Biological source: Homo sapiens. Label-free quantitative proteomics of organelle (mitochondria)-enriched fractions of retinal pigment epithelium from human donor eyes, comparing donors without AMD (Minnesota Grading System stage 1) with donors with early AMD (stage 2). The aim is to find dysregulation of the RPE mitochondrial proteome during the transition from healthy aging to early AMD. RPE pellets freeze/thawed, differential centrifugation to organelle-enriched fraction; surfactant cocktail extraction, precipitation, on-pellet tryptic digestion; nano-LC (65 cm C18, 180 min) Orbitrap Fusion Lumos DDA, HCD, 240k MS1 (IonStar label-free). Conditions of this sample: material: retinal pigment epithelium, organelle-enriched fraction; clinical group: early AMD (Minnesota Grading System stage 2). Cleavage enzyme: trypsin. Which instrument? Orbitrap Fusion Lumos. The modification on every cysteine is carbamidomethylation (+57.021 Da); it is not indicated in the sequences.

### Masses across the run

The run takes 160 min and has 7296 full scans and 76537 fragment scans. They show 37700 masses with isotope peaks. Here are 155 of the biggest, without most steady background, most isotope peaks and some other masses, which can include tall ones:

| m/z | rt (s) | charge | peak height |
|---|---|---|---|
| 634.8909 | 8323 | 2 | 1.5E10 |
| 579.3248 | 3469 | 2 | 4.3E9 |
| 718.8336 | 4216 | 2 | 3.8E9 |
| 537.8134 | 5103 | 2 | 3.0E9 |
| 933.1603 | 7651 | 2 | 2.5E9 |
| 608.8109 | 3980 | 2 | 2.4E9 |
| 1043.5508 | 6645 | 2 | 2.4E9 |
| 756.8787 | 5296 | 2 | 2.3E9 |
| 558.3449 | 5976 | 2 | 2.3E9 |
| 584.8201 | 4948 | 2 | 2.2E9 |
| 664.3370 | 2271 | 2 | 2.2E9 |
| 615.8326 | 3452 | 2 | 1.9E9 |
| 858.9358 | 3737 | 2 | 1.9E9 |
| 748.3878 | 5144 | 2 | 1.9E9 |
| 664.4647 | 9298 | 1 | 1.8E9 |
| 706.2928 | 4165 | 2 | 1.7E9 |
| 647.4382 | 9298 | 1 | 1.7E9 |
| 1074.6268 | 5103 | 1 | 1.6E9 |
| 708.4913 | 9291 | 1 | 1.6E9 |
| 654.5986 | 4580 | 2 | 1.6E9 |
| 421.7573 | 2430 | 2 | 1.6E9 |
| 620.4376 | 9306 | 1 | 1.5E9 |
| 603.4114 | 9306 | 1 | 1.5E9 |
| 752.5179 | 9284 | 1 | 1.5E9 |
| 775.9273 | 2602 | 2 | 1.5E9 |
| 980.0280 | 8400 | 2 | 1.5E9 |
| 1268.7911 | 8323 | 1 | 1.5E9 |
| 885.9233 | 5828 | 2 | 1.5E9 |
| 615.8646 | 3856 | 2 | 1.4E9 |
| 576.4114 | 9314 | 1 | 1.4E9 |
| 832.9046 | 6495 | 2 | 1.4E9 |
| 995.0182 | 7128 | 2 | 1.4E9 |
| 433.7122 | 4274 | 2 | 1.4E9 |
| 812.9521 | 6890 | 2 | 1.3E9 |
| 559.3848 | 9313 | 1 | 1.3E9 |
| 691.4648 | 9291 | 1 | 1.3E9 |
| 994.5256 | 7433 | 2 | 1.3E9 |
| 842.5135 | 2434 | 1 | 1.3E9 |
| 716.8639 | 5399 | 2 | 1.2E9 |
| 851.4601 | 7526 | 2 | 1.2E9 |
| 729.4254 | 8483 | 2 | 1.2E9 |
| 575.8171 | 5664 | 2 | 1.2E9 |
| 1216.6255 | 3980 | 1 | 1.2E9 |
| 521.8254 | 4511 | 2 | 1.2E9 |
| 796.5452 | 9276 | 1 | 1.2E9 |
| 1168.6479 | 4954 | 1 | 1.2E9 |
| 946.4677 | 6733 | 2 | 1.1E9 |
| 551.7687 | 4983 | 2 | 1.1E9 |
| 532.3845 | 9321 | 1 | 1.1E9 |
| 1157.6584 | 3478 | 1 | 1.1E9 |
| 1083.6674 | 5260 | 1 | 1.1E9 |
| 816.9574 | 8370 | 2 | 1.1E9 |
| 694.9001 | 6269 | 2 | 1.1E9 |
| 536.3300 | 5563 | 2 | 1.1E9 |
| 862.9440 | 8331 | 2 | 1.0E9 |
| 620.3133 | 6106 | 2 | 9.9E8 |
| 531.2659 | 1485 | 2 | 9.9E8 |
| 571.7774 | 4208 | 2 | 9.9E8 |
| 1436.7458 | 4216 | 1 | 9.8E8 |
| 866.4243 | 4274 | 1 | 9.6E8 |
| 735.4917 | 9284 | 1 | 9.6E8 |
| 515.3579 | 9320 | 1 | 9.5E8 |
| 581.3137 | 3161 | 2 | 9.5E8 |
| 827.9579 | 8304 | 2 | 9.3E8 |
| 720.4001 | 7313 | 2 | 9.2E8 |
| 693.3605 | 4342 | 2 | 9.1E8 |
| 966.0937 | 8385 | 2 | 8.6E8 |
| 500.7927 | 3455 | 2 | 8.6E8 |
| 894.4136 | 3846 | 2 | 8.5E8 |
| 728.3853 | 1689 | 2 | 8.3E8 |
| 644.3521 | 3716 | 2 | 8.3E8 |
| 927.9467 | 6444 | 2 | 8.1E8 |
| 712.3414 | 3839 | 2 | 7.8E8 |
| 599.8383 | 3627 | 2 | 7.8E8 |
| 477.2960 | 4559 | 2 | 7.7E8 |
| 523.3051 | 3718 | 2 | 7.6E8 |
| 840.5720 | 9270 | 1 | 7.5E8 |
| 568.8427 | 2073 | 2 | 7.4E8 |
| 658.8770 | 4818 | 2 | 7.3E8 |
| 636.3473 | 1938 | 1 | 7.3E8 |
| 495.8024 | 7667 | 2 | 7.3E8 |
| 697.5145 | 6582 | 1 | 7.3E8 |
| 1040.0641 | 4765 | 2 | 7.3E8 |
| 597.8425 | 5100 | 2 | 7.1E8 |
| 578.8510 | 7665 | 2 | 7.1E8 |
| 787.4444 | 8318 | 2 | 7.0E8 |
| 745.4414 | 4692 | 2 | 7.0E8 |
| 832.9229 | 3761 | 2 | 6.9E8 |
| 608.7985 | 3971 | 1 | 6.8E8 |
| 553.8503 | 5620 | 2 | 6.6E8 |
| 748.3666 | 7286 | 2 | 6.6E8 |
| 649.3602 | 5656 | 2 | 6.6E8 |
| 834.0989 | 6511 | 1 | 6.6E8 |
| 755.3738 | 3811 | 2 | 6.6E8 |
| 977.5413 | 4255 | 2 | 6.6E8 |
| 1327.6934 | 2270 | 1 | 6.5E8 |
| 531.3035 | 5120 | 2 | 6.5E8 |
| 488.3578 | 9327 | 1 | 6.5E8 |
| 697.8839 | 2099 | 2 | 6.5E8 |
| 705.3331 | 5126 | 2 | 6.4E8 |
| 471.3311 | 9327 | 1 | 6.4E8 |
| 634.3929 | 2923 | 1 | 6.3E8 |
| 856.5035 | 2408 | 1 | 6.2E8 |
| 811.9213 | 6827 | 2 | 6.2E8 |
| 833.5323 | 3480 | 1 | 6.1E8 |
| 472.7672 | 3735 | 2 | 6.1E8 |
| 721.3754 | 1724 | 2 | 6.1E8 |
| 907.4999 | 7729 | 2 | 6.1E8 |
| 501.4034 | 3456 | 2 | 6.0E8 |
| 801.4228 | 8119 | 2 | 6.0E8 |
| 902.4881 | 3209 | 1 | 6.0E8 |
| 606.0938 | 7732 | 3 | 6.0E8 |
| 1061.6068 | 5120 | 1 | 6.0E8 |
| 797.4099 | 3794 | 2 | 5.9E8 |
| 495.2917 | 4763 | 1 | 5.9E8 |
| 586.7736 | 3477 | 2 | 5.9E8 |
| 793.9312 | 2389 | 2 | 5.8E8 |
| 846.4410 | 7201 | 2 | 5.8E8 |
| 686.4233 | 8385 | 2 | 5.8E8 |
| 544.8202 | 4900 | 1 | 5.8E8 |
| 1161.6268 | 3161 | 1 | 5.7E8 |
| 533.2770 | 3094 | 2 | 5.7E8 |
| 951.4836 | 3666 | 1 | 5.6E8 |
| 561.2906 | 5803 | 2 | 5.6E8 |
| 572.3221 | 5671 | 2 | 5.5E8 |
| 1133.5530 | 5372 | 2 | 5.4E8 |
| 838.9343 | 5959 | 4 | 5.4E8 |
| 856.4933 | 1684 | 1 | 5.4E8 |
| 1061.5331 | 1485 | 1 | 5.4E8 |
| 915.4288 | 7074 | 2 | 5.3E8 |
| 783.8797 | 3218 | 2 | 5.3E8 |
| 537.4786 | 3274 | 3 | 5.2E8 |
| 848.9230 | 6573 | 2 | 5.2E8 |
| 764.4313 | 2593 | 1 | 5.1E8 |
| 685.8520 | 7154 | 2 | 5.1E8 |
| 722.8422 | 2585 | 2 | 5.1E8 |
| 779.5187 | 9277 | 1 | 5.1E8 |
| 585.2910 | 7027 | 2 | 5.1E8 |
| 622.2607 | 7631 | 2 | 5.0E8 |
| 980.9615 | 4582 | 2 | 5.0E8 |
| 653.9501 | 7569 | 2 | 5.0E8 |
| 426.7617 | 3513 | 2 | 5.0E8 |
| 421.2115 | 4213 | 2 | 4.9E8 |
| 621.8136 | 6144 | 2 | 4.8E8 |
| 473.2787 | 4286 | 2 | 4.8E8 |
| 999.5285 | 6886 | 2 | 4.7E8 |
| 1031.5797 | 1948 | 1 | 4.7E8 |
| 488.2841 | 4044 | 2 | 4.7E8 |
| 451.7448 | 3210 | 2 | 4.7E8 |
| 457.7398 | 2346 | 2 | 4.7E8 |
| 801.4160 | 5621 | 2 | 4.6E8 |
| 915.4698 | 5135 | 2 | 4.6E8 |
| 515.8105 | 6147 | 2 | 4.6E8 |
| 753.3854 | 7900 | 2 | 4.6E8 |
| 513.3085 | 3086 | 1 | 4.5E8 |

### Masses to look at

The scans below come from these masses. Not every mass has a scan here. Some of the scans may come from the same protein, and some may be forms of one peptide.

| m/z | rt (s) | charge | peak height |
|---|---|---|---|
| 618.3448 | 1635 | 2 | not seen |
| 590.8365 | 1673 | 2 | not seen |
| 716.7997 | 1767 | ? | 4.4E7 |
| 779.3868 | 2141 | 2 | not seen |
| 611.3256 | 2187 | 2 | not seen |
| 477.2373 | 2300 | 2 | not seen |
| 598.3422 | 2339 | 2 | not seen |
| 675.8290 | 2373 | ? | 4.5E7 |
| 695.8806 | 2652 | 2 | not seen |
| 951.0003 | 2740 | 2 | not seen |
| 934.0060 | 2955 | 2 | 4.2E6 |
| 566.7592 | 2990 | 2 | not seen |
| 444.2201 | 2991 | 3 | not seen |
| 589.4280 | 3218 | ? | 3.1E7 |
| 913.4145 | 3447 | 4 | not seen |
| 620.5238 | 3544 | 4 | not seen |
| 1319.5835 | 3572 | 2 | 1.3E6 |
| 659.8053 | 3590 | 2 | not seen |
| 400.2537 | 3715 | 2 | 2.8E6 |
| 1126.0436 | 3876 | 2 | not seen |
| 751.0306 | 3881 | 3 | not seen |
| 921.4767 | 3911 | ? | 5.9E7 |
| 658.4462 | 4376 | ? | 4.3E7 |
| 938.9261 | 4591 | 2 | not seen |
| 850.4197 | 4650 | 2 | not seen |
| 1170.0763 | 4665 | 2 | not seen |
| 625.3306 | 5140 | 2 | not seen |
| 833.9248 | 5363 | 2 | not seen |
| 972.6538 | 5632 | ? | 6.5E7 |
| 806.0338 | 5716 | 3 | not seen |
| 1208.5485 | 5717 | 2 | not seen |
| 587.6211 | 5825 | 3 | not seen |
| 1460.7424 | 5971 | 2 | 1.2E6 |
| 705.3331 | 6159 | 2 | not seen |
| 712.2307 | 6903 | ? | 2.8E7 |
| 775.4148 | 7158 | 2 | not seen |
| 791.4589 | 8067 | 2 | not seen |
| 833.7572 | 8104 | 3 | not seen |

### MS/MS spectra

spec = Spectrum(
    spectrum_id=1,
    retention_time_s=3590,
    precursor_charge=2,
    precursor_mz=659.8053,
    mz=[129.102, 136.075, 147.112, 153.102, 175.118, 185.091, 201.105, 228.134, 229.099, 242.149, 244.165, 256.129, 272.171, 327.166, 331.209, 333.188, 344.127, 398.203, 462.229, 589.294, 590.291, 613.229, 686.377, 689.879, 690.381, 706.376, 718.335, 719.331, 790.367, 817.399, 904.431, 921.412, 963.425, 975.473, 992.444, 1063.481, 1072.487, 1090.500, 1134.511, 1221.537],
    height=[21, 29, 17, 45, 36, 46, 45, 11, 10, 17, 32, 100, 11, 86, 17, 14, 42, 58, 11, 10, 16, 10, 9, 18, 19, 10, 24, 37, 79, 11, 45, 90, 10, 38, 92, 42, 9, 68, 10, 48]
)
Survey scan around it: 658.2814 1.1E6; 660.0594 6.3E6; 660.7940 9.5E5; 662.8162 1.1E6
Assigned peaks:
mz,ion
175.118,y1 +R
333.188,y3 +SA
462.229,y4 +E
590.291,y5 +Q
719.331,y6 +E
790.367,y7 +A
921.412,y8 +M
992.444,y9 +A
1063.481,y10 +A
1134.511,y11 +A
185.091,b2 +[Acetyl]-AA
256.129,b3 +A
327.166,b4 +A
398.203,b5 +A
228.134,a3
Candidate: [Acetyl]-AAAAAMAEQESAR
Probability correct: 0.99
From: Golgi to ER traffic protein 4 homolog (GET4, Q7L5D6)

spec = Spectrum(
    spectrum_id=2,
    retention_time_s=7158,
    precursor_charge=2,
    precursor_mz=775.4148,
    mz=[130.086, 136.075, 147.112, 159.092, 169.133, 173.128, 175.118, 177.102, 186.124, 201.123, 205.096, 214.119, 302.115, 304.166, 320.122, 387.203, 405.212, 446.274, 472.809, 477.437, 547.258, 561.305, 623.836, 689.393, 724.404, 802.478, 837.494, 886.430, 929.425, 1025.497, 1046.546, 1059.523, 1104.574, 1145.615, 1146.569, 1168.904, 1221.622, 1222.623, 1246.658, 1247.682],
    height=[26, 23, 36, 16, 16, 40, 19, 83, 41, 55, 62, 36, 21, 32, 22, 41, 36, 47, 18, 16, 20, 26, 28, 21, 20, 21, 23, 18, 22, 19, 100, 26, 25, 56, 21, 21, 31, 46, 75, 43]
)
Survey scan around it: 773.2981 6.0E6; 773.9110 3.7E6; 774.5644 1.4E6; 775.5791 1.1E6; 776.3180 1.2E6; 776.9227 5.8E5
Assigned peaks:
mz,ion
147.112,y1 +K
446.274,y3 +WI
561.305,y4 +D
689.393,y5 +K
802.478,y6 +L
1046.546,y8 +DE
1145.615,y9 +V
1246.658,y10 +T
623.836,y10++
205.096,b2 +GF
304.166,b3 +V
405.212,b4 +T
130.086,y1-NH3
387.203,b4-H2O
177.102,a2
173.128,int. VT-CO
201.123,int. VT
159.092,W immonium
Candidate: GFVTVDELKDWIK
Probability correct: 0.99
From: Calumenin (CALU, O43852)

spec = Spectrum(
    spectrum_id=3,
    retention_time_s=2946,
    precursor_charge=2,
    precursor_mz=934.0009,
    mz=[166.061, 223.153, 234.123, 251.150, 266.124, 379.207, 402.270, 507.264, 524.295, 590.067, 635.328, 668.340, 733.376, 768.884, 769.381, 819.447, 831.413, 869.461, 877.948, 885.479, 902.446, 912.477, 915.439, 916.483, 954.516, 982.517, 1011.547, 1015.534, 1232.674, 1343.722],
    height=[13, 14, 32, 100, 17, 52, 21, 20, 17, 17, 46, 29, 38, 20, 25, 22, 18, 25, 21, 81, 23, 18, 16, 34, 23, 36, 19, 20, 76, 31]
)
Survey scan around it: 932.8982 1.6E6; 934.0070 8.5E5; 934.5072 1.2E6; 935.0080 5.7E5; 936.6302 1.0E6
Assigned peaks: no ion series assigned
Candidate: not identified

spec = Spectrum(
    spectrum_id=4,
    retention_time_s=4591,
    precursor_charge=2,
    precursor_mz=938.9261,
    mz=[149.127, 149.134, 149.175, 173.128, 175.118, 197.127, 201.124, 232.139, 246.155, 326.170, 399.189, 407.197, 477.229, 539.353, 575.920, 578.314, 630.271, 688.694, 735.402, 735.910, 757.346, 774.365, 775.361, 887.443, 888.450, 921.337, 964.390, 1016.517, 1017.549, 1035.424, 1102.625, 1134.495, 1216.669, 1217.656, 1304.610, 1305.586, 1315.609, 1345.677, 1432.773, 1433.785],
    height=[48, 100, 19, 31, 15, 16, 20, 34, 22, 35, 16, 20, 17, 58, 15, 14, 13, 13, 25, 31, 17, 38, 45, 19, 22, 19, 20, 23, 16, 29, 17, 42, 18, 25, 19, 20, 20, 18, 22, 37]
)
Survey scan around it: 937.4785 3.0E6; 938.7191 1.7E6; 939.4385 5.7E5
Assigned peaks:
mz,ion
175.118,y1 +R
232.139,y2 +G
964.390,y8
1035.424,y9 +A
1134.495,y10 +V
1304.610,y12 +GL
630.271,b7
201.124,a2
Candidate: IDEGSAGLVASCWSPDGR
Probability correct: 0.90
From: WD repeat-containing protein WRAP73 (WRAP73, Q9P2S5)

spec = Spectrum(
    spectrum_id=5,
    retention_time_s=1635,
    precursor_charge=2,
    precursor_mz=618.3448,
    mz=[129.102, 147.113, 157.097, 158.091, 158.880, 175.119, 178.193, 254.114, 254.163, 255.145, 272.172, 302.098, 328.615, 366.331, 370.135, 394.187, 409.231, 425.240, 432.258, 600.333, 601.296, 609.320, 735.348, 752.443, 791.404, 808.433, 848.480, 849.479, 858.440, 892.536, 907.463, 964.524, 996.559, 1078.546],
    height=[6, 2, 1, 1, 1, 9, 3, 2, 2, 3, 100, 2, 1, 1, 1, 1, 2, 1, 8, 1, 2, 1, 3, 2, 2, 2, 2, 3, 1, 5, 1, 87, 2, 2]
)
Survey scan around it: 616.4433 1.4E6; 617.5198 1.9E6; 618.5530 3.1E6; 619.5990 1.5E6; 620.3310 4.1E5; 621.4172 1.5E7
Assigned peaks:
mz,ion
175.119,y1 +R
272.172,y2 +P
157.097,b2 +GV
752.443,b7
849.479,b8 +P
964.524,b9 +D
158.091,y1-NH3
254.163,y2-H2O
255.145,y2-NH3
129.102,a2
Candidate: GVPLTQRPDPR
Probability correct: 0.99
From: Plexin-B1 (PLXNB1, O43157)

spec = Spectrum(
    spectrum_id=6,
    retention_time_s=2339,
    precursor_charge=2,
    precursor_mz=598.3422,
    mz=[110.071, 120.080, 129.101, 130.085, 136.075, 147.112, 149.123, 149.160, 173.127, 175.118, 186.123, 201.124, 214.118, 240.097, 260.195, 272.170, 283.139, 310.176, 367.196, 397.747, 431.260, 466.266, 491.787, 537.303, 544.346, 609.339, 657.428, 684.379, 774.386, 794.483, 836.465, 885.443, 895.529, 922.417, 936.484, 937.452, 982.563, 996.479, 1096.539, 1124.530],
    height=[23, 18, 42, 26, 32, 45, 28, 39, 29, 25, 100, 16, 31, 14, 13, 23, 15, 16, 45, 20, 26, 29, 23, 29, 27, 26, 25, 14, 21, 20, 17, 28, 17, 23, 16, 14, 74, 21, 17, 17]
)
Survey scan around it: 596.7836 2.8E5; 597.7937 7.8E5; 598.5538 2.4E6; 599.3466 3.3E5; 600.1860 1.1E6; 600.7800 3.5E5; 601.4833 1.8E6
Assigned peaks:
mz,ion
147.112,y1 +K
260.195,y2 +I
431.260,y4 +GN
544.346,y5 +I
657.428,y6 +L
794.483,y7 +H
397.747,y7++
895.529,y8 +T
982.563,y9 +S
491.787,y9++
214.118,b2 +NV
936.484,b9
129.101,y1-H2O
130.085,y1-NH3
283.139,b3-H2O
186.123,a2
110.071,H immonium
Candidate: NVSTHLIGNIK
Probability correct: 0.99
From: KICSTOR complex protein ITFG2 (ITFG2, Q969R8)

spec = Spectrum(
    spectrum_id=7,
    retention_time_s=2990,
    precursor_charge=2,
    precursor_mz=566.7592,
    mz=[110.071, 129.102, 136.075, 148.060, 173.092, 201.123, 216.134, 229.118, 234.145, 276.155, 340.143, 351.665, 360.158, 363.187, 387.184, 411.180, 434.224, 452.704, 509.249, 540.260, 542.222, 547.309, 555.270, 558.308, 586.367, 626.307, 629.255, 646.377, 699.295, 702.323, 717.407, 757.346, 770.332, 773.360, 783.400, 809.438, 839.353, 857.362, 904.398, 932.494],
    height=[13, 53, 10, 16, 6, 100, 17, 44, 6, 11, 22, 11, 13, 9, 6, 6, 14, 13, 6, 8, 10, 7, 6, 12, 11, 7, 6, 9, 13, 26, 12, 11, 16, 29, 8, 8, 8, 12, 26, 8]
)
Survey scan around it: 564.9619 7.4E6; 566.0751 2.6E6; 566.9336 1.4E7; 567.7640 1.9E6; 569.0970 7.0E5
Assigned peaks:
mz,ion
148.060,y1 +E
276.155,y2 +K
363.187,y3 +S
434.224,y4 +A
702.323,y6 +HM
351.665,y6++
773.360,y7 +A
387.184,y7++
904.398,y8 +M
452.704,y8++
509.249,y9++ +L
229.118,b2 +DL
360.158,b3 +M
699.295,b6 +AHM
770.332,b7 +A
857.362,b8 +S
839.353,b8-H2O
201.123,a2
216.134,int. SK
340.143,int. MAH
411.180,int. AHMA
110.071,H immonium
Candidate: DLMAHMASKE
Probability correct: 0.99
From: Glyceraldehyde-3-phosphate dehydrogenase (GAPDH, P04406)

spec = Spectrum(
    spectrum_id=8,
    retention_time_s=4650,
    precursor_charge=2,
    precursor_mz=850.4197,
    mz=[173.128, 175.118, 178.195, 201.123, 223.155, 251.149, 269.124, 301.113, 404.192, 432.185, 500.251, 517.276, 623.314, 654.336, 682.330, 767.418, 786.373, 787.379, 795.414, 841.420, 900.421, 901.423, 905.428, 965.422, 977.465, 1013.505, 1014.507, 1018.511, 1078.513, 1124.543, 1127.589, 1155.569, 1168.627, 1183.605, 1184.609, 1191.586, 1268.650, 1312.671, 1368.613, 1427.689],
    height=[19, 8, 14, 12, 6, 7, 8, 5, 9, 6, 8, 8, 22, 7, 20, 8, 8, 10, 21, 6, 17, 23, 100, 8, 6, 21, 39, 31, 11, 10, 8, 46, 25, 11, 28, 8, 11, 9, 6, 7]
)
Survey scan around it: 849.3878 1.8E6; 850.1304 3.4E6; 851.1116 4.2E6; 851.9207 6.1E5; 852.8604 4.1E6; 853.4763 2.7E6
Assigned peaks:
mz,ion
175.118,y1 +R
905.428,y7
1018.511,y8 +I
1155.569,y9 +H
1268.650,y10 +L
269.124,b3 +GPN
432.185,b4 +Y
682.330,b6 +LH
795.414,b7 +I
404.192,a4
654.336,a6
767.418,a7
841.420,prec-H2O++
223.155,int. LH-CO
251.149,int. LH
Candidate: GPNYLHIPVNCPYR
Probability correct: 0.90
From: Catalase (CAT, P04040)

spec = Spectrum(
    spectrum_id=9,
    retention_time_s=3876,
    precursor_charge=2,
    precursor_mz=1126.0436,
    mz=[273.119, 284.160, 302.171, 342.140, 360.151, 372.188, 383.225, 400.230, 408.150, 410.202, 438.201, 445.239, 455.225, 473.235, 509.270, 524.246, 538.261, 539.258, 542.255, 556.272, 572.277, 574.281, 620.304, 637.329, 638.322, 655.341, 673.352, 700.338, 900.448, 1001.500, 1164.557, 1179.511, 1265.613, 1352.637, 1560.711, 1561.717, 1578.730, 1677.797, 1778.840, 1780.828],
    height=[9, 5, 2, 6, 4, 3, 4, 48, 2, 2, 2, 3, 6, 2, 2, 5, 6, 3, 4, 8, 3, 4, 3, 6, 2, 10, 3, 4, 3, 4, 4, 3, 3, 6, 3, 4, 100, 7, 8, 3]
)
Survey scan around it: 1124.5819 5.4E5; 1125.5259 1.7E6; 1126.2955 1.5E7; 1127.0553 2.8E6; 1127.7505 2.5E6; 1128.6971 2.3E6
Assigned peaks:
mz,ion
400.230,y3 +PQR
572.277,y5 +GD
700.338,y6 +Q
900.448,y8 +SI
1001.500,y9 +T
1164.557,y10 +Y
1265.613,y11 +T
1352.637,y12 +S
1578.730,y14 +PE
1677.797,y15 +V
1778.840,y16 +T
273.119,b3 +SGQ
360.151,b4 +S
473.235,b5 +L
574.281,b6 +T
673.352,b7 +V
1560.711,y14-H2O
1561.717,y14-NH3
342.140,b4-H2O
455.225,b5-H2O
556.272,b6-H2O
655.341,b7-H2O
445.239,a5
284.160,int. SLT-H2O
302.171,int. SLT
Candidate: SGQSLTVPESTYTSIQGDPQR
Probability correct: 0.99
From: Phosphoprotein associated with glycosphingolipid-enriched microdomains 1 (PAG1, Q9NWQ8)

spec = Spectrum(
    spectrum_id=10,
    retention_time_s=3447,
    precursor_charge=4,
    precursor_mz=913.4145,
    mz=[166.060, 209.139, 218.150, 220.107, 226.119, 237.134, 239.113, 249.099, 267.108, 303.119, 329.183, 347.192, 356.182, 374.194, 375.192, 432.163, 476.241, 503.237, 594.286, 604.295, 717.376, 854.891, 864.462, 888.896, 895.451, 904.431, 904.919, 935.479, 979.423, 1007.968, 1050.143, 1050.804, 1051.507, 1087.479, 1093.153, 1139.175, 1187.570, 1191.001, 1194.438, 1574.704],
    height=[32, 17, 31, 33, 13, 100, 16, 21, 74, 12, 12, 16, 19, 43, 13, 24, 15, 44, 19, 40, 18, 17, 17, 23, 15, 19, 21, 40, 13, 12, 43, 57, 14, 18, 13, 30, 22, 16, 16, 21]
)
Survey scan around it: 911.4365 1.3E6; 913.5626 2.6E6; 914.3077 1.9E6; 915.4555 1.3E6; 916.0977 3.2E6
Assigned peaks:
mz,ion
218.150,y2 +AK
347.192,y3 +E
476.241,y4 +E
604.295,y6 +GA
717.376,y7 +L
935.479,y9 +AF
1187.570,y11 +HD
594.286,y11++
1191.001,y21++
1574.704,y28++
1050.143,y28+++
1093.153,y29+++ +E
237.134,b2 +VH
374.194,b3 +H
503.237,b4 +E
854.891,b15++
329.183,y3-H2O
356.182,b3-H2O
209.139,a2
226.119,int. PQ
239.113,int. HE-CO
249.099,int. HE-H2O
267.108,int. HE
Candidate: VHHEPQLSDKVHN[Deamidated]DAQSFDYDHDAFLGAEEAK
Probability correct: 0.75
Alternative assignments: anything else (confidence 0.25)
From: Calumenin (CALU, O43852), if the peptide is right

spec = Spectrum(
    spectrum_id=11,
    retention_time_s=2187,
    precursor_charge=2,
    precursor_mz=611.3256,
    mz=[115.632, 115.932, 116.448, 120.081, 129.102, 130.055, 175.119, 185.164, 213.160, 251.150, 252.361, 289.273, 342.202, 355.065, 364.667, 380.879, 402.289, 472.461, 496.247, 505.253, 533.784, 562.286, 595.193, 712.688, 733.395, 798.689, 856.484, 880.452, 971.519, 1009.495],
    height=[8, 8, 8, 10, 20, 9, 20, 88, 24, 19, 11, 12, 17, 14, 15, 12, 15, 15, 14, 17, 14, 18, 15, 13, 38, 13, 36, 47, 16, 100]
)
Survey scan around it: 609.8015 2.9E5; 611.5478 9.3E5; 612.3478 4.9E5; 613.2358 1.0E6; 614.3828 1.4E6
Assigned peaks:
mz,ion
175.119,y1 +R
880.452,y7
1009.495,y8 +E
505.253,y8++
213.160,b2 +VI
342.202,b3 +E
496.247,y8-H2O++
185.164,a2
120.081,F immonium
Candidate: VIEFSEDKVR
Probability correct: 0.99
From: Tight junction-associated protein 1 (TJAP1, Q5JTD0)

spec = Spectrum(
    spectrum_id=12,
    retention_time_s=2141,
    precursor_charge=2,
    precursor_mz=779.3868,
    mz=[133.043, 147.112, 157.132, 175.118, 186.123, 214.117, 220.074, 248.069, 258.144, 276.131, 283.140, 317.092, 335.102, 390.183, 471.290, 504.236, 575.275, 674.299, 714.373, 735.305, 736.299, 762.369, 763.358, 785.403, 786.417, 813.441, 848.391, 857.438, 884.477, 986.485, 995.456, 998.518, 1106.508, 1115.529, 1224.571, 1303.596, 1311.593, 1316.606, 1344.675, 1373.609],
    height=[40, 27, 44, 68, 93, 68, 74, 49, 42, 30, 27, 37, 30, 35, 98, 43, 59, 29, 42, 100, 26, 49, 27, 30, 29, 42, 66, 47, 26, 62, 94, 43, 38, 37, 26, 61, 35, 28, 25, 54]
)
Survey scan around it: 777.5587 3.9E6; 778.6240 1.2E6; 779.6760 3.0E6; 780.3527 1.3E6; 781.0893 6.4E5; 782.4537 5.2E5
Assigned peaks:
mz,ion
147.112,y1 +K
471.290,y4 +PVQ
714.373,y6 +NE
813.441,y7 +V
884.477,y8 +A
998.518,y9 +N
214.117,b2 +NV
258.144,y2-NH3
283.140,b3-H2O
186.123,a2
Candidate: NVSMQNAVNEPVQK
Probability correct: 0.99
From: Intermembrane lipid transfer protein VPS13D (VPS13D, Q5THJ4)

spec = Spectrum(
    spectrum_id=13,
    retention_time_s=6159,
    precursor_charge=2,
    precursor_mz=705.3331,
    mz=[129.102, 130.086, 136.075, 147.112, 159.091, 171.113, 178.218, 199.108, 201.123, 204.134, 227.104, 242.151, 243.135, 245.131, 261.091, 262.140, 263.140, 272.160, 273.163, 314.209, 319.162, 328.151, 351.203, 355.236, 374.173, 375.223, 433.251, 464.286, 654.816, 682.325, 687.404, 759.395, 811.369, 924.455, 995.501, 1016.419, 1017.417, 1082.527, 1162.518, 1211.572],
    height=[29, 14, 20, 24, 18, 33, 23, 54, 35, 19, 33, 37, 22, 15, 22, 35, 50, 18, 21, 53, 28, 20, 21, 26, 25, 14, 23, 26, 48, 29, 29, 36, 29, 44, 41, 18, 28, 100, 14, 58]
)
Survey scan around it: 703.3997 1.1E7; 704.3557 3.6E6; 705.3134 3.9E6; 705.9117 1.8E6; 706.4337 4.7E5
Assigned peaks:
mz,ion
147.112,y1 +K
262.140,y2 +D
375.223,y3 +L
682.325,y5 +CF
811.369,y6 +E
924.455,y7 +L
995.501,y8 +A
1082.527,y9 +S
1211.572,y10 +E
654.816,y11++ +P
199.108,b2 +TP
328.151,b3 +E
129.102,y1-H2O
130.086,y1-NH3
1017.417,b9-H2O
171.113,a2
227.104,int. PE
243.135,int. LE
272.160,int. SAL
Candidate: TPESALECFLDK
Probability correct: 0.99
From: High affinity cAMP-specific and IBMX-insensitive 3',5'-cyclic phosphodiesterase 8B (PDE8B, O95263)

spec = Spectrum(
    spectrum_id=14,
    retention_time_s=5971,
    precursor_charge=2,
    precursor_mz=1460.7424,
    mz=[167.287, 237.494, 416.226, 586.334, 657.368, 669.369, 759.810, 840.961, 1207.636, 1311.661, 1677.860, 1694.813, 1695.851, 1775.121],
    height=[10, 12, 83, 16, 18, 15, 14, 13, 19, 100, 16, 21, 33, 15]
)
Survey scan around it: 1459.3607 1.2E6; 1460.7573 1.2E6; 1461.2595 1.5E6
Assigned peaks:
mz,ion
416.226,y4
586.334,y6 +GI
657.368,y7 +A
1311.661,y14
1207.636,b14-H2O
Candidate: VEGGSPTLGLLGGSPSAQPGTGNVEAGIPSGR isolated at M+1
Probability correct: 0.60
Alternative assignments: anything else (confidence 0.40)
From: Inositol-trisphosphate 3-kinase B (ITPKB, P27987), if the peptide is right

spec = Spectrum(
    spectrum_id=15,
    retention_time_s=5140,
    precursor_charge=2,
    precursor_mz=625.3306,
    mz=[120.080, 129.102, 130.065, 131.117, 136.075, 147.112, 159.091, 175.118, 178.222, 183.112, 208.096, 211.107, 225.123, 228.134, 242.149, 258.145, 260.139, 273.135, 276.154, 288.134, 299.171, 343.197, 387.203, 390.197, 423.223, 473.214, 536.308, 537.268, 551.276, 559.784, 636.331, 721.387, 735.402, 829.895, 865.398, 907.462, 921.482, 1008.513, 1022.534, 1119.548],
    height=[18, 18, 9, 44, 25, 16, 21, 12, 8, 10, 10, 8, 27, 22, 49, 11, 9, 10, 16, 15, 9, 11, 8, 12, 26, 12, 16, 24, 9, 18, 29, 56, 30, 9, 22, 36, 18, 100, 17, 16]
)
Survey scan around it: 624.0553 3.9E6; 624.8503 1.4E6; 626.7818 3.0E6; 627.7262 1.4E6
Assigned peaks:
mz,ion
147.112,y1 +K
276.154,y2 +E
423.223,y3 +F
536.308,y4 +I
721.387,y6 +GQ
907.462,y7 +W
1008.513,y8 +T
242.149,b2 +LQ
343.197,b3 +T
129.102,y1-H2O
258.145,y2-H2O
1119.548,y9-NH3
559.784,y9-H2O++
225.123,b2-NH3
260.139,int. TW-CO
288.134,int. TW
299.171,int. GQI
473.214,int. QTWG
120.080,F immonium
159.091,W immonium
Candidate: LQTWGQIFEK
Probability correct: 0.99
From: KICSTOR subunit 2 (KICS2, Q96MD2)

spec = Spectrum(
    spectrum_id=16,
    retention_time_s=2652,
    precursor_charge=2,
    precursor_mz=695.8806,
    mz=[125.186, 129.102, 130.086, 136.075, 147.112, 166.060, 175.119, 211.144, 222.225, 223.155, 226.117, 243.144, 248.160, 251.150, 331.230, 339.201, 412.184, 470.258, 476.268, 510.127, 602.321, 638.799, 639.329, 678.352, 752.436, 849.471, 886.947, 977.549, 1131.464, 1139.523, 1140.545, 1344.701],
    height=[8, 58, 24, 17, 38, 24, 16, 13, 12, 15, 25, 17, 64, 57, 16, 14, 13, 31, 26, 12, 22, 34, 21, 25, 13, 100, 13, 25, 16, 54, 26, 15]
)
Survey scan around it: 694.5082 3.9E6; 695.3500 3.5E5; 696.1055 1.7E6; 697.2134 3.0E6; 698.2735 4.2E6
Assigned peaks:
mz,ion
147.112,y1 +K
248.160,y2 +T
476.268,y4 +ID
639.329,y5 +Y
849.471,y7 +PL
977.549,y8 +K
752.436,b7
129.102,y1-H2O
130.086,y1-NH3
136.075,Y immonium
Candidate: ADLNKPLYIDTK
Probability correct: 0.99
From: SH3 and multiple ankyrin repeat domains protein 2 (SHANK2, Q9UPX8)

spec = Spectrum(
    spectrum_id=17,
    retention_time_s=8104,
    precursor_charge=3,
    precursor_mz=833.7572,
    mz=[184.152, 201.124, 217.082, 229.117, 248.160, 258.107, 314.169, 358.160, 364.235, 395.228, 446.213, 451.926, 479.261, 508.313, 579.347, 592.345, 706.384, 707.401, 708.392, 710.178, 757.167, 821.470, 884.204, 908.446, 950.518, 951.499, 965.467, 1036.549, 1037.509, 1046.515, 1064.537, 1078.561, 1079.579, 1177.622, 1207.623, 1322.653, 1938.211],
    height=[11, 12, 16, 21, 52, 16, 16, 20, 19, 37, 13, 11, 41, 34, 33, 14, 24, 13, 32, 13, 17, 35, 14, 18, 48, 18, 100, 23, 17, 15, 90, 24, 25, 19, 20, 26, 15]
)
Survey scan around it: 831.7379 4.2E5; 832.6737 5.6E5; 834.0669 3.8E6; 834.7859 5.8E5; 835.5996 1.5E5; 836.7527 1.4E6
Assigned peaks:
mz,ion
248.160,y2 +TK
395.228,y3 +F
508.313,y4 +L
579.347,y5 +A
708.392,y6 +E
821.470,y7 +L
950.518,y8 +E
1207.623,y10 +EQ
1322.653,y11 +D
364.235,b3 +ILH
479.261,b4 +D
592.345,b5 +I
706.384,b6 +N
908.446,b8 +SD
965.467,b9 +G
1064.537,b10 +V
1177.622,b11 +L
446.213,b8-NH3++
201.124,int. DI-CO
229.117,int. DI
258.107,int. EQ
314.169,int. LEA
358.160,int. LDE
Candidate: ILHDINSDGVLDEQELEALFTK
Probability correct: 0.99
From: Nucleobindin-1 (NUCB1, Q02818)

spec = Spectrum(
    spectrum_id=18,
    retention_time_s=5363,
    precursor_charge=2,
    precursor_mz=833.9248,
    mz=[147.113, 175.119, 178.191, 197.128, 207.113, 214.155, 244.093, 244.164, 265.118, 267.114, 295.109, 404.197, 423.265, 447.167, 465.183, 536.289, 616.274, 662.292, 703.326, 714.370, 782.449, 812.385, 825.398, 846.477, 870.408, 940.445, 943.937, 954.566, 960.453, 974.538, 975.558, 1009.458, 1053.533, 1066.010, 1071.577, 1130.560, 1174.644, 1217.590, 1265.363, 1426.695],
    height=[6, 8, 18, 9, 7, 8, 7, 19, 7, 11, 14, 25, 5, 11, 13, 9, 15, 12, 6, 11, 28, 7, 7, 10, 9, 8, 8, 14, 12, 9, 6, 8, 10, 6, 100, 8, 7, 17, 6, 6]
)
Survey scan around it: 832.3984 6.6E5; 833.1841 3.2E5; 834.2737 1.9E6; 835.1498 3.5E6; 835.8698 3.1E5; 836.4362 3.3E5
Assigned peaks:
mz,ion
175.119,y1 +R
846.477,y8
974.538,y9 +Q
1071.577,y10 +P
536.289,y10++
295.109,b2 +MY
465.183,b4-H2O
267.114,a2
825.398,prec-NH3++
Candidate: MYSTIPQASALDLTR
Probability correct: 0.90
From: Importin-13 (IPO13, O94829)

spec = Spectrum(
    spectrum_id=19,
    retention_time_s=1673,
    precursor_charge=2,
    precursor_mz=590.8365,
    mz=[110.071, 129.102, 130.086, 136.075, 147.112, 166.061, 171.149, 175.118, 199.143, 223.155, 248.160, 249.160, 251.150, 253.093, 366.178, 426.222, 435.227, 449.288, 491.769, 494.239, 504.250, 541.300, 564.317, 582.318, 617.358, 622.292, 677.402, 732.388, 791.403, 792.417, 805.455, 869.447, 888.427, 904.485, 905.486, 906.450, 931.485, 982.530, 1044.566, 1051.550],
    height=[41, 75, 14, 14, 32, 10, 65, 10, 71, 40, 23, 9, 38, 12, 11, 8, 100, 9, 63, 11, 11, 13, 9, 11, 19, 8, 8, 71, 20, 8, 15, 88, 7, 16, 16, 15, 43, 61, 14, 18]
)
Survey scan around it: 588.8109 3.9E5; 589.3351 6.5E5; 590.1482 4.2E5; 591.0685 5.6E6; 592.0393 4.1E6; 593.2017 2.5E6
Assigned peaks:
mz,ion
147.112,y1 +K
248.160,y2 +T
617.358,y5 +LQQ
732.388,y6 +D
869.447,y7 +H
435.227,y7++
982.530,y8 +I
491.769,y8++
541.300,y9++ +V
199.143,b2 +VV
449.288,b4 +IH
564.317,b5 +D
677.402,b6 +L
805.455,b7 +Q
129.102,y1-H2O
130.086,y1-NH3
426.222,y7-H2O++
171.149,a2
582.318,prec-NH3++
223.155,int. IH-CO
251.150,int. IH
253.093,int. HD
366.178,int. IHD
494.239,int. HDLQ
110.071,H immonium
Candidate: VVIHDLQQTK
Probability correct: 0.99
From: SH3 and multiple ankyrin repeat domains protein 2 (SHANK2, Q9UPX8)

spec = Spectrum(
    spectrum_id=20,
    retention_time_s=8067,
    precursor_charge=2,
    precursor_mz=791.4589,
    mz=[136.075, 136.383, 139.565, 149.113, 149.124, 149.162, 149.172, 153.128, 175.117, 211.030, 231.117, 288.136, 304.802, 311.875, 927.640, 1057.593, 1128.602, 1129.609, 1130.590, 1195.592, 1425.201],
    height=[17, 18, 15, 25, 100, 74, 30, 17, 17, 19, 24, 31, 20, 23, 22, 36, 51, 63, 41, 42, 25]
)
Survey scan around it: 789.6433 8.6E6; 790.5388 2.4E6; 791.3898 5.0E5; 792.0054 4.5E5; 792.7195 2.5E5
Assigned peaks:
mz,ion
175.117,y1 +R
1057.593,y9
1128.602,y10 +A
1129.609,y10 13C
Candidate: LVGALASALCQLPLR
Probability correct: 0.60
Alternative assignments: anything else (confidence 0.40)
From: Interleukin-17 receptor C (IL17RC, Q8NAC3), if the peptide is right

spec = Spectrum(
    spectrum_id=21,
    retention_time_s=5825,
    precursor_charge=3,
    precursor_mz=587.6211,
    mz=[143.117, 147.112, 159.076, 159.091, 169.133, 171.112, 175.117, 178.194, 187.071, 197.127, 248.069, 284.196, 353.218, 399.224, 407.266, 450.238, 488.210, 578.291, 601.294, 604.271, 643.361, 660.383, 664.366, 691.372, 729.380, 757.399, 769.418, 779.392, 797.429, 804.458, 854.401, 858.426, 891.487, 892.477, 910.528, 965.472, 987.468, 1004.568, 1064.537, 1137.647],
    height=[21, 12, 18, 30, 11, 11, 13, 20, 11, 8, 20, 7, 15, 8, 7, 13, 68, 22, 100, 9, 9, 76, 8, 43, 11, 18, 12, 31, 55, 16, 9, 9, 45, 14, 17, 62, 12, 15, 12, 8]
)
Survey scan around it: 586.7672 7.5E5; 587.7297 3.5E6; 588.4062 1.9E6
Assigned peaks:
mz,ion
175.117,y1 +R
450.238,y3 +FQ
660.383,y5 +PI
797.429,y6 +H
399.224,y6++
910.528,y7 +L
1137.647,y9 +NL
757.399,y12++ +DNF
248.069,b2 +SC
643.361,y5-NH3
691.372,y11-NH3++
Candidate: SCDNFNLLHPIFQR
Probability correct: 0.99
From: Bridge-like lipid transfer protein family member 3B (BLTP3B, A0JNW5)
Probable co-eluting peptide: RTDDIPVWDQEFLK, 3+, precursor 587.96. Ions: y1 147.112, y3 407.266, b4 488.210, b5 601.294, y5 664.366, y6 779.392, y7 965.472, y8 1064.537

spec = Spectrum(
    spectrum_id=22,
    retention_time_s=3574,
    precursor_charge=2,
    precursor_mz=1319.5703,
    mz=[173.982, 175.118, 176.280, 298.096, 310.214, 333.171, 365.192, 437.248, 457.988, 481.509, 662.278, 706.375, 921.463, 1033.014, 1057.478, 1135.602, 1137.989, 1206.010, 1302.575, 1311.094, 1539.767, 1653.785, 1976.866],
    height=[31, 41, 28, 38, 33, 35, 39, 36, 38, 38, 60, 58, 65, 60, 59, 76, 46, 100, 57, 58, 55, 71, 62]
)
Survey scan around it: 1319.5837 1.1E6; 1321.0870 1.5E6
Assigned peaks:
mz,ion
175.118,y1 +R
706.375,y6
921.463,y8 +NT
1135.602,y10 +TI
1653.785,y16
1976.866,y18 +YC
1057.478,y19++ +H
1206.010,y21++ +HC
365.192,b3 +VQH
662.278,b5 +CH
298.096,int. HC
Candidate: VQHCHYCGGSGMETINTGPFVMR
Probability correct: 0.90
From: DnaJ homolog subfamily A member 3, mitochondrial (DNAJA3, Q96EY1)

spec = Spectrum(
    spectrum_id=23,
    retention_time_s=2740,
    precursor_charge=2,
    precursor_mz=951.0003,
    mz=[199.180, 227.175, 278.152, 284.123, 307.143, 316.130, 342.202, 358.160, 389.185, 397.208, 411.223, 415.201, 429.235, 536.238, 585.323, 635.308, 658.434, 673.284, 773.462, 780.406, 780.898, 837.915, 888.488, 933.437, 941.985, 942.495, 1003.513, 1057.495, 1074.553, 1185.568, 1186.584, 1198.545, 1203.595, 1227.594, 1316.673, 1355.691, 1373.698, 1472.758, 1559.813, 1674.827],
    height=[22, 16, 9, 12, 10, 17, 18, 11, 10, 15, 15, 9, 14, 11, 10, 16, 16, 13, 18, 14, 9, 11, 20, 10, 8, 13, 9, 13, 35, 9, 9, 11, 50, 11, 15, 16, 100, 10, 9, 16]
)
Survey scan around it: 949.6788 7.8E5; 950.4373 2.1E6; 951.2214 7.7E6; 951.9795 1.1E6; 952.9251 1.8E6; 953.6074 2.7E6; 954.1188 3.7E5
Assigned peaks:
mz,ion
1373.698,y11
1472.758,y12 +V
1559.813,y13 +S
780.406,y13++
1674.827,y14 +D
837.915,y14++
227.175,b2 +LL
342.202,b3 +D
429.235,b4 +S
1355.691,y11-H2O
411.223,b4-H2O
199.180,a2
941.985,prec-H2O++
942.495,prec-NH3++
Candidate: LLDSVEQDFH[Oxidation]LEIAKK
Probability correct: 0.30
Alternative assignments: anything else (confidence 0.70)
From: Twinfilin-2 (TWF2, Q6IBS0), if the peptide is right

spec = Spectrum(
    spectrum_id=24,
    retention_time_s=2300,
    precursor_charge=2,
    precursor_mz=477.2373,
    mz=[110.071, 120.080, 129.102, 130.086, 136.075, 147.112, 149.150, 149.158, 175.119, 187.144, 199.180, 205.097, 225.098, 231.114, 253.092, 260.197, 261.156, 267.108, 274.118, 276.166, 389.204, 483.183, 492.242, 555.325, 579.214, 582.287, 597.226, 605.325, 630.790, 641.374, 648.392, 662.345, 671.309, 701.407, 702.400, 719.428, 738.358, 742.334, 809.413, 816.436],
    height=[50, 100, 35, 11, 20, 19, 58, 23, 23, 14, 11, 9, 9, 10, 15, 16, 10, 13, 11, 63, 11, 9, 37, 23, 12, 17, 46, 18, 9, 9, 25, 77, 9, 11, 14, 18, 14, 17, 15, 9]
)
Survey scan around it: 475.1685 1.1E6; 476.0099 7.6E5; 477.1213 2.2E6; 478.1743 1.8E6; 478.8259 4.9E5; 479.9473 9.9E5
Assigned peaks:
mz,ion
175.119,y1 +R
276.166,y2 +T
492.242,y4 +TD
605.325,y5 +L
662.345,y6 +G
809.413,y7 +F
274.118,b3-H2O
120.080,F immonium
Candidate: GSFGLTDTR
Probability correct: 0.99
From: Nucleoside diphosphate kinase 6 (NME6, O75414)

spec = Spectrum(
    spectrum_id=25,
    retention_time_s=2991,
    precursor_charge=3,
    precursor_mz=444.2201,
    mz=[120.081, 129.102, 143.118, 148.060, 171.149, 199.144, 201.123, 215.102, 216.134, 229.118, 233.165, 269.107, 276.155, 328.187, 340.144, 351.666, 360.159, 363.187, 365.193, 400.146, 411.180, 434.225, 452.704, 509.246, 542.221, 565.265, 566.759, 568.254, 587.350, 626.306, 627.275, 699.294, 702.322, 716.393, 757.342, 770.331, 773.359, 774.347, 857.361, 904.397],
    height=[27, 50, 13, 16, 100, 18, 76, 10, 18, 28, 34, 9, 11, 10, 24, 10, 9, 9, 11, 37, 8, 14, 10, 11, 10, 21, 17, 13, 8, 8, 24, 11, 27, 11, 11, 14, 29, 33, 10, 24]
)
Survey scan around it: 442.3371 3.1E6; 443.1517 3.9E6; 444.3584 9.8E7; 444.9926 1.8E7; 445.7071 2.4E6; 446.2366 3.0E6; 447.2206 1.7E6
Relative to scan 7, this peptide measures about 198.13 Da heavier. Shared peaks include that scan's y3, y4, y6, y6++, y7, y8, y8++ and y9++.
Assigned peaks:
mz,ion
148.060,y1 +E
276.155,y2 +K
363.187,y3 +S
434.225,y4 +A
565.265,y5 +M
702.322,y6 +H
351.666,y6++
773.359,y7 +A
904.397,y8 +M
452.704,y8++
509.246,y9++ +L
566.759,y10++ +D
199.144,b2 +VV
171.149,a2
328.187,int. VDL
340.144,int. MAH
360.159,int. DLM
411.180,int. AHMA
Candidate: VVDLMAHMASKE
Probability correct: 0.99
From: Glyceraldehyde-3-phosphate dehydrogenase (GAPDH, P04406)

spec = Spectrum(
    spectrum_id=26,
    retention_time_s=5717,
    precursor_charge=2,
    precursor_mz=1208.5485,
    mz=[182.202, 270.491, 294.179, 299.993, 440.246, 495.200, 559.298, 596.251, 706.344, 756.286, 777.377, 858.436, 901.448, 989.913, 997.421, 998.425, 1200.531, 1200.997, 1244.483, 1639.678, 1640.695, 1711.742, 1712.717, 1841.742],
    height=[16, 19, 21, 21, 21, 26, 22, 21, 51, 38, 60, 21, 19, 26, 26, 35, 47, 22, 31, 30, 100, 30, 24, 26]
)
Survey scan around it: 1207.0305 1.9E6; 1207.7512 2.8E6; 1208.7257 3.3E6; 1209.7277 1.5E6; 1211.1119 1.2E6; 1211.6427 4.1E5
Assigned peaks:
mz,ion
495.200,y4
596.251,y5 +T
756.286,y6 +C
997.421,y8 +QL
1639.678,y13
440.246,b4
706.344,b6 +HE
777.377,b7 +A
294.179,b3-H2O
559.298,b5-H2O
Candidate: TPLQHEAPLWMDQLCTGCMK
Probability correct: 0.90
From: 5'-nucleotidase domain-containing protein 2 (NT5DC2, Q9H857)

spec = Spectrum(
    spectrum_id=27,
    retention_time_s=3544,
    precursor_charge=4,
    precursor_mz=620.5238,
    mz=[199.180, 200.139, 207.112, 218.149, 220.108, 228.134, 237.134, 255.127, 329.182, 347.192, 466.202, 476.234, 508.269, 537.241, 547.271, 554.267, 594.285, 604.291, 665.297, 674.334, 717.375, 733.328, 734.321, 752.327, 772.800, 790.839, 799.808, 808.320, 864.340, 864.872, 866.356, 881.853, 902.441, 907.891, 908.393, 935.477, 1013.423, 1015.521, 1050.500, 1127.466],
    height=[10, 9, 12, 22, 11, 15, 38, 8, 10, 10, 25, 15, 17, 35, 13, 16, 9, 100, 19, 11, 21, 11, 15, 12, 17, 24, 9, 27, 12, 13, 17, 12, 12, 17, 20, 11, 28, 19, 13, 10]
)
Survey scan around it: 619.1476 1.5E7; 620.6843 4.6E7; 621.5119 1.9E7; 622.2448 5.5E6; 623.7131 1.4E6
Assigned peaks:
mz,ion
218.149,y2 +AK
347.192,y3 +E
476.234,y4 +E
547.271,y5 +A
604.291,y6 +G
717.375,y7 +L
935.477,y9 +AF
1050.500,y10 +D
594.285,y11++ +H
733.328,y13++ +YD
790.839,y14++ +D
907.891,y16++ +SF
237.134,b2 +VH
466.202,b4 +ND
537.241,b5 +A
665.297,b6 +Q
752.327,b7 +S
772.800,b13++
808.320,b14++ +A
881.853,b15++ +F
200.139,y2-H2O
329.182,y3-H2O
734.321,b7-H2O
799.808,b14-NH3++
908.393,y16++ 13C
Candidate: VHNDAQSFDYDHDAFLGAEEAK
Probability correct: 0.99
From: Calumenin (CALU, O43852)

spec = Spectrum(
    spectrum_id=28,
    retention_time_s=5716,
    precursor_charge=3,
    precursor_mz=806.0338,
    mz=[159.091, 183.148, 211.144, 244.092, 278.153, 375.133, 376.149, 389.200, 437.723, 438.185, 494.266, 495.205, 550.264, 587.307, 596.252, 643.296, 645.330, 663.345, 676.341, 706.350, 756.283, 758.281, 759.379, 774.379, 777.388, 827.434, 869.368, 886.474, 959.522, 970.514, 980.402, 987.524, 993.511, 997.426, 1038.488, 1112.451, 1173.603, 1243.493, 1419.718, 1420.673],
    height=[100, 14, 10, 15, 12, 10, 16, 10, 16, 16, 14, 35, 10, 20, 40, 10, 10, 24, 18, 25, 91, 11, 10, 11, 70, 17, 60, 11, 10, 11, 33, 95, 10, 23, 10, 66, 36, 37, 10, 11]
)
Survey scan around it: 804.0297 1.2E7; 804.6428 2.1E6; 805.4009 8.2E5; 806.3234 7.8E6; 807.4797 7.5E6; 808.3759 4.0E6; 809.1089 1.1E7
Same neutral mass as scan 26, at another charge and at about the same time. Shared peaks include that scan's b6, b7, y4, y5, y6 and y8.
Assigned peaks:
mz,ion
278.153,y2 +MK
438.185,y3 +C
495.205,y4 +G
596.252,y5 +T
756.283,y6 +C
869.368,y7 +L
997.426,y8 +Q
1112.451,y9 +D
1243.493,y10 +M
706.350,b6
777.388,b7 +A
389.200,b7++
437.723,b8++ +P
987.524,b9 +L
494.266,b9++
1173.603,b10 +W
587.307,b10++
980.402,y8-NH3
759.379,b7-H2O
183.148,int. PL-CO
211.144,int. PL
244.092,int. DQ
375.133,int. MDQ
676.341,int. PLQHEA
159.091,W immonium
Candidate: TPLQHEAPLWMDQLCTGCMK
Probability correct: 0.99
From: 5'-nucleotidase domain-containing protein 2 (NT5DC2, Q9H857)

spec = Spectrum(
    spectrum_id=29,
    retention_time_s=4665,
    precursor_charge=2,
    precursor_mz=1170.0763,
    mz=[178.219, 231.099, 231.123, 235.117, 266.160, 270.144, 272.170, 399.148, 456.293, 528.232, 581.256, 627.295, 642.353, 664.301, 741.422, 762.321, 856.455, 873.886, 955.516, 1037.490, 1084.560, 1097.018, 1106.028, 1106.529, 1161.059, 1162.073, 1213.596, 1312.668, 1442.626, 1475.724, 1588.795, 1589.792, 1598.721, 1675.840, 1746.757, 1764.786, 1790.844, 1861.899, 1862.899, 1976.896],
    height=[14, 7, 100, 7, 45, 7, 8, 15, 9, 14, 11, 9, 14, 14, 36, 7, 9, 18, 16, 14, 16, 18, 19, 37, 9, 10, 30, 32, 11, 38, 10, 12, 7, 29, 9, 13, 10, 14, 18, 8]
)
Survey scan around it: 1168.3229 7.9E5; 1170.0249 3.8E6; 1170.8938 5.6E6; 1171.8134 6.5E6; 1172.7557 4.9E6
Assigned peaks:
mz,ion
272.170,y2 +PR
456.293,y4 +IA
642.353,y6 +GE
741.422,y7 +V
856.455,y8 +D
955.516,y9 +V
1084.560,y10 +E
1213.596,y11 +E
1312.668,y12 +V
1475.724,y13 +Y
1588.795,y14 +L
1675.840,y15 +S
1861.899,y17 +AD
1037.490,y19++ +PD
1106.028,y20++ +H
266.160,b2 +KH
664.301,b6
1598.721,b14
1097.018,y20-H2O++
1161.059,prec-H2O++
235.117,int. HP
399.148,int. PDAD
1106.529,y20++ 13C
1589.792,y14 13C
1862.899,y17 13C
Candidate: KHPDADSLYVEEVDVGEIAPR
Probability correct: 0.99
From: Aminoacyl tRNA synthase complex-interacting multifunctional protein 1 (AIMP1, Q12904)

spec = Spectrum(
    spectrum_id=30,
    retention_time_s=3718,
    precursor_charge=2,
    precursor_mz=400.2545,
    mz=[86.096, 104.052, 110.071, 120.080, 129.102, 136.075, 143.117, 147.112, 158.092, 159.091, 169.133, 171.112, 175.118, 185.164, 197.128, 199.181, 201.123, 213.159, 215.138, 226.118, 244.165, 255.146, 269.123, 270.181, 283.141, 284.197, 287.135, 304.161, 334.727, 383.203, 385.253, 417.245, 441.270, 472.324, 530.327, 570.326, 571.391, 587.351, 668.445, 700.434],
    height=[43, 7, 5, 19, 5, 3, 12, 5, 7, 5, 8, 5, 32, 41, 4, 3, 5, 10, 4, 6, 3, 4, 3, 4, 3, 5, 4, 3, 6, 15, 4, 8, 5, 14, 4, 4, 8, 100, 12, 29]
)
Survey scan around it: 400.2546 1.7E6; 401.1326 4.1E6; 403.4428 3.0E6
Assigned peaks:
mz,ion
175.118,y1 +R
304.161,y2 +E
417.245,y3 +L
530.327,y4 +L
587.351,y5 +G
700.434,y6 +L
213.159,b2 +VL
270.181,b3 +G
158.092,y1-NH3
287.135,y2-NH3
570.326,y5-NH3
185.164,a2
143.117,int. LG-CO
171.112,int. LG
284.197,int. LGL
86.096,L/I immonium
Candidate: VLGLLER
Probability correct: 0.99
From: Nondiscriminating glutamyl-tRNA synthetase EARS2, mitochondrial (EARS2, Q5JPH6)

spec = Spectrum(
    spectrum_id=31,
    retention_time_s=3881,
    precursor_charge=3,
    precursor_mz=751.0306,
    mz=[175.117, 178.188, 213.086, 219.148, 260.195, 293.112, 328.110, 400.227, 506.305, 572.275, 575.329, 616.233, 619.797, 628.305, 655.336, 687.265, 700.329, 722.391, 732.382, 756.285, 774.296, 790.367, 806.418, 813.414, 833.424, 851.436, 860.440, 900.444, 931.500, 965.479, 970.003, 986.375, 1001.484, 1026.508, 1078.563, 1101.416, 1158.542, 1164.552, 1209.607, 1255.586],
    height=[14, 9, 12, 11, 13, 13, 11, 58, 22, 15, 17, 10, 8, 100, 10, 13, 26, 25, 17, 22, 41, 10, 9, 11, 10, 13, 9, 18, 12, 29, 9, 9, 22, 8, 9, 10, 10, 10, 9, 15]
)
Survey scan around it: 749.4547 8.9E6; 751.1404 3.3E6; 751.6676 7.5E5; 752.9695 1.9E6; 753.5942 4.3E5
The same neutral mass as scan 9, at another charge and at about the same time. The peaks in common include scan 9's y3, y5, y6, y8, y9 and y10.
Assigned peaks:
mz,ion
175.117,y1 +R
400.227,y3 +PQ
572.275,y5 +GD
700.329,y6 +Q
813.414,y7 +I
900.444,y8 +S
1001.484,y9 +T
1164.552,y10 +Y
655.336,b7-H2O
Candidate: SGQSLTVPESTYTSIQGDPQR
Probability correct: 0.90
From: Phosphoprotein associated with glycosphingolipid-enriched microdomains 1 (PAG1, Q9NWQ8)

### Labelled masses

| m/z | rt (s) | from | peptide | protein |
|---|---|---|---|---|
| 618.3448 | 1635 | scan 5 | GVPLTQRPDPR | PLXNB1 |
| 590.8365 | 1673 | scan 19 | VVIHDLQQTK | SHANK2 |
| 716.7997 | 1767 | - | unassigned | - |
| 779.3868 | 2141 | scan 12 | NVSMQNAVNEPVQK | VPS13D |
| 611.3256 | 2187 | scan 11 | VIEFSEDKVR | TJAP1 |
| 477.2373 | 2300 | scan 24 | GSFGLTDTR | NME6 |
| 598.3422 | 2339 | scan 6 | NVSTHLIGNIK | ITFG2 |
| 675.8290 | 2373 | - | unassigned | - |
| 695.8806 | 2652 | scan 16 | ADLNKPLYIDTK | SHANK2 |
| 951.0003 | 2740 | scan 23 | LLDSVEQDFH[Oxidation]LEIAKK (only a guess) | TWF2, if the peptide is right |
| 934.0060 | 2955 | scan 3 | unassigned | - |
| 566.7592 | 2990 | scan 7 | DLMAHMASKE | GAPDH |
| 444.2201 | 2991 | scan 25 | VVDLMAHMASKE | GAPDH |
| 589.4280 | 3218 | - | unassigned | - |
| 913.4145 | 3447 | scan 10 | VHHEPQLSDKVHN[Deamidated]DAQSFDYDHDAFLGAEEAK (uncertain) | CALU, if the peptide is right |
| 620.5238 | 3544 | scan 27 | VHNDAQSFDYDHDAFLGAEEAK | CALU |
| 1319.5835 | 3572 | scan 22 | VQHCHYCGGSGMETINTGPFVMR | DNAJA3 |
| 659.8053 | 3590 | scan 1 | [Acetyl]-AAAAAMAEQESAR | GET4 |
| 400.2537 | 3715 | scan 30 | VLGLLER | EARS2 |
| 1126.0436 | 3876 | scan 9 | SGQSLTVPESTYTSIQGDPQR | PAG1 |
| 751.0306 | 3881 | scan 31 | SGQSLTVPESTYTSIQGDPQR | PAG1 |
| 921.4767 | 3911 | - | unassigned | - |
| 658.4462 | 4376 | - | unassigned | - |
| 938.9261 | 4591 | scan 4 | IDEGSAGLVASCWSPDGR | WRAP73 |
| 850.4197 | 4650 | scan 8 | GPNYLHIPVNCPYR | CAT |
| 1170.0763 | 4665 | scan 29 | KHPDADSLYVEEVDVGEIAPR | AIMP1 |
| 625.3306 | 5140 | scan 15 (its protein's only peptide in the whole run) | LQTWGQIFEK | KICS2 (rests on one peptide) |
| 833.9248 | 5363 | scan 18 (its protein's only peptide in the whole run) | MYSTIPQASALDLTR | IPO13 (rests on one peptide) |
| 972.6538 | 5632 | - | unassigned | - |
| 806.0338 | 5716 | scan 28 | TPLQHEAPLWMDQLCTGCMK | NT5DC2 |
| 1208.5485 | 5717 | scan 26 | TPLQHEAPLWMDQLCTGCMK | NT5DC2 |
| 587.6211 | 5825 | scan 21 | SCDNFNLLHPIFQR | BLTP3B |
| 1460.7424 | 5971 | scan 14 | VEGGSPTLGLLGGSPSAQPGTGNVEAGIPSGR isolated at M+1 (uncertain) | ITPKB, if the peptide is right |
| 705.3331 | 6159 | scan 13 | TPESALECFLDK | PDE8B |
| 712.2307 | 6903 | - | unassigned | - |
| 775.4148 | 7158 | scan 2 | GFVTVDELKDWIK | CALU |
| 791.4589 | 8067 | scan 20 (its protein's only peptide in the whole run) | LVGALASALCQLPLR (uncertain) | IL17RC, if the peptide is right (rests on one peptide) |
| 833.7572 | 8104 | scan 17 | ILHDINSDGVLDEQELEALFTK | NUCB1 |

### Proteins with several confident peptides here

- Scans 2 and 27: 2 peptides of Calumenin (CALU, O43852). These scans cover residues 38-59 and 86-98 of its 315 residues. Scan 10 may belong here too.
- Scans 7 and 25: 2 peptides of Glyceraldehyde-3-phosphate dehydrogenase (GAPDH, P04406). These scans cover residues 324-335 of its 335 residues.
- Scans 16 and 19: 2 peptides of SH3 and multiple ankyrin repeat domains protein 2 (SHANK2, Q9UPX8). These scans cover residues 61-70 and 1241-1252 of its 1849 residues.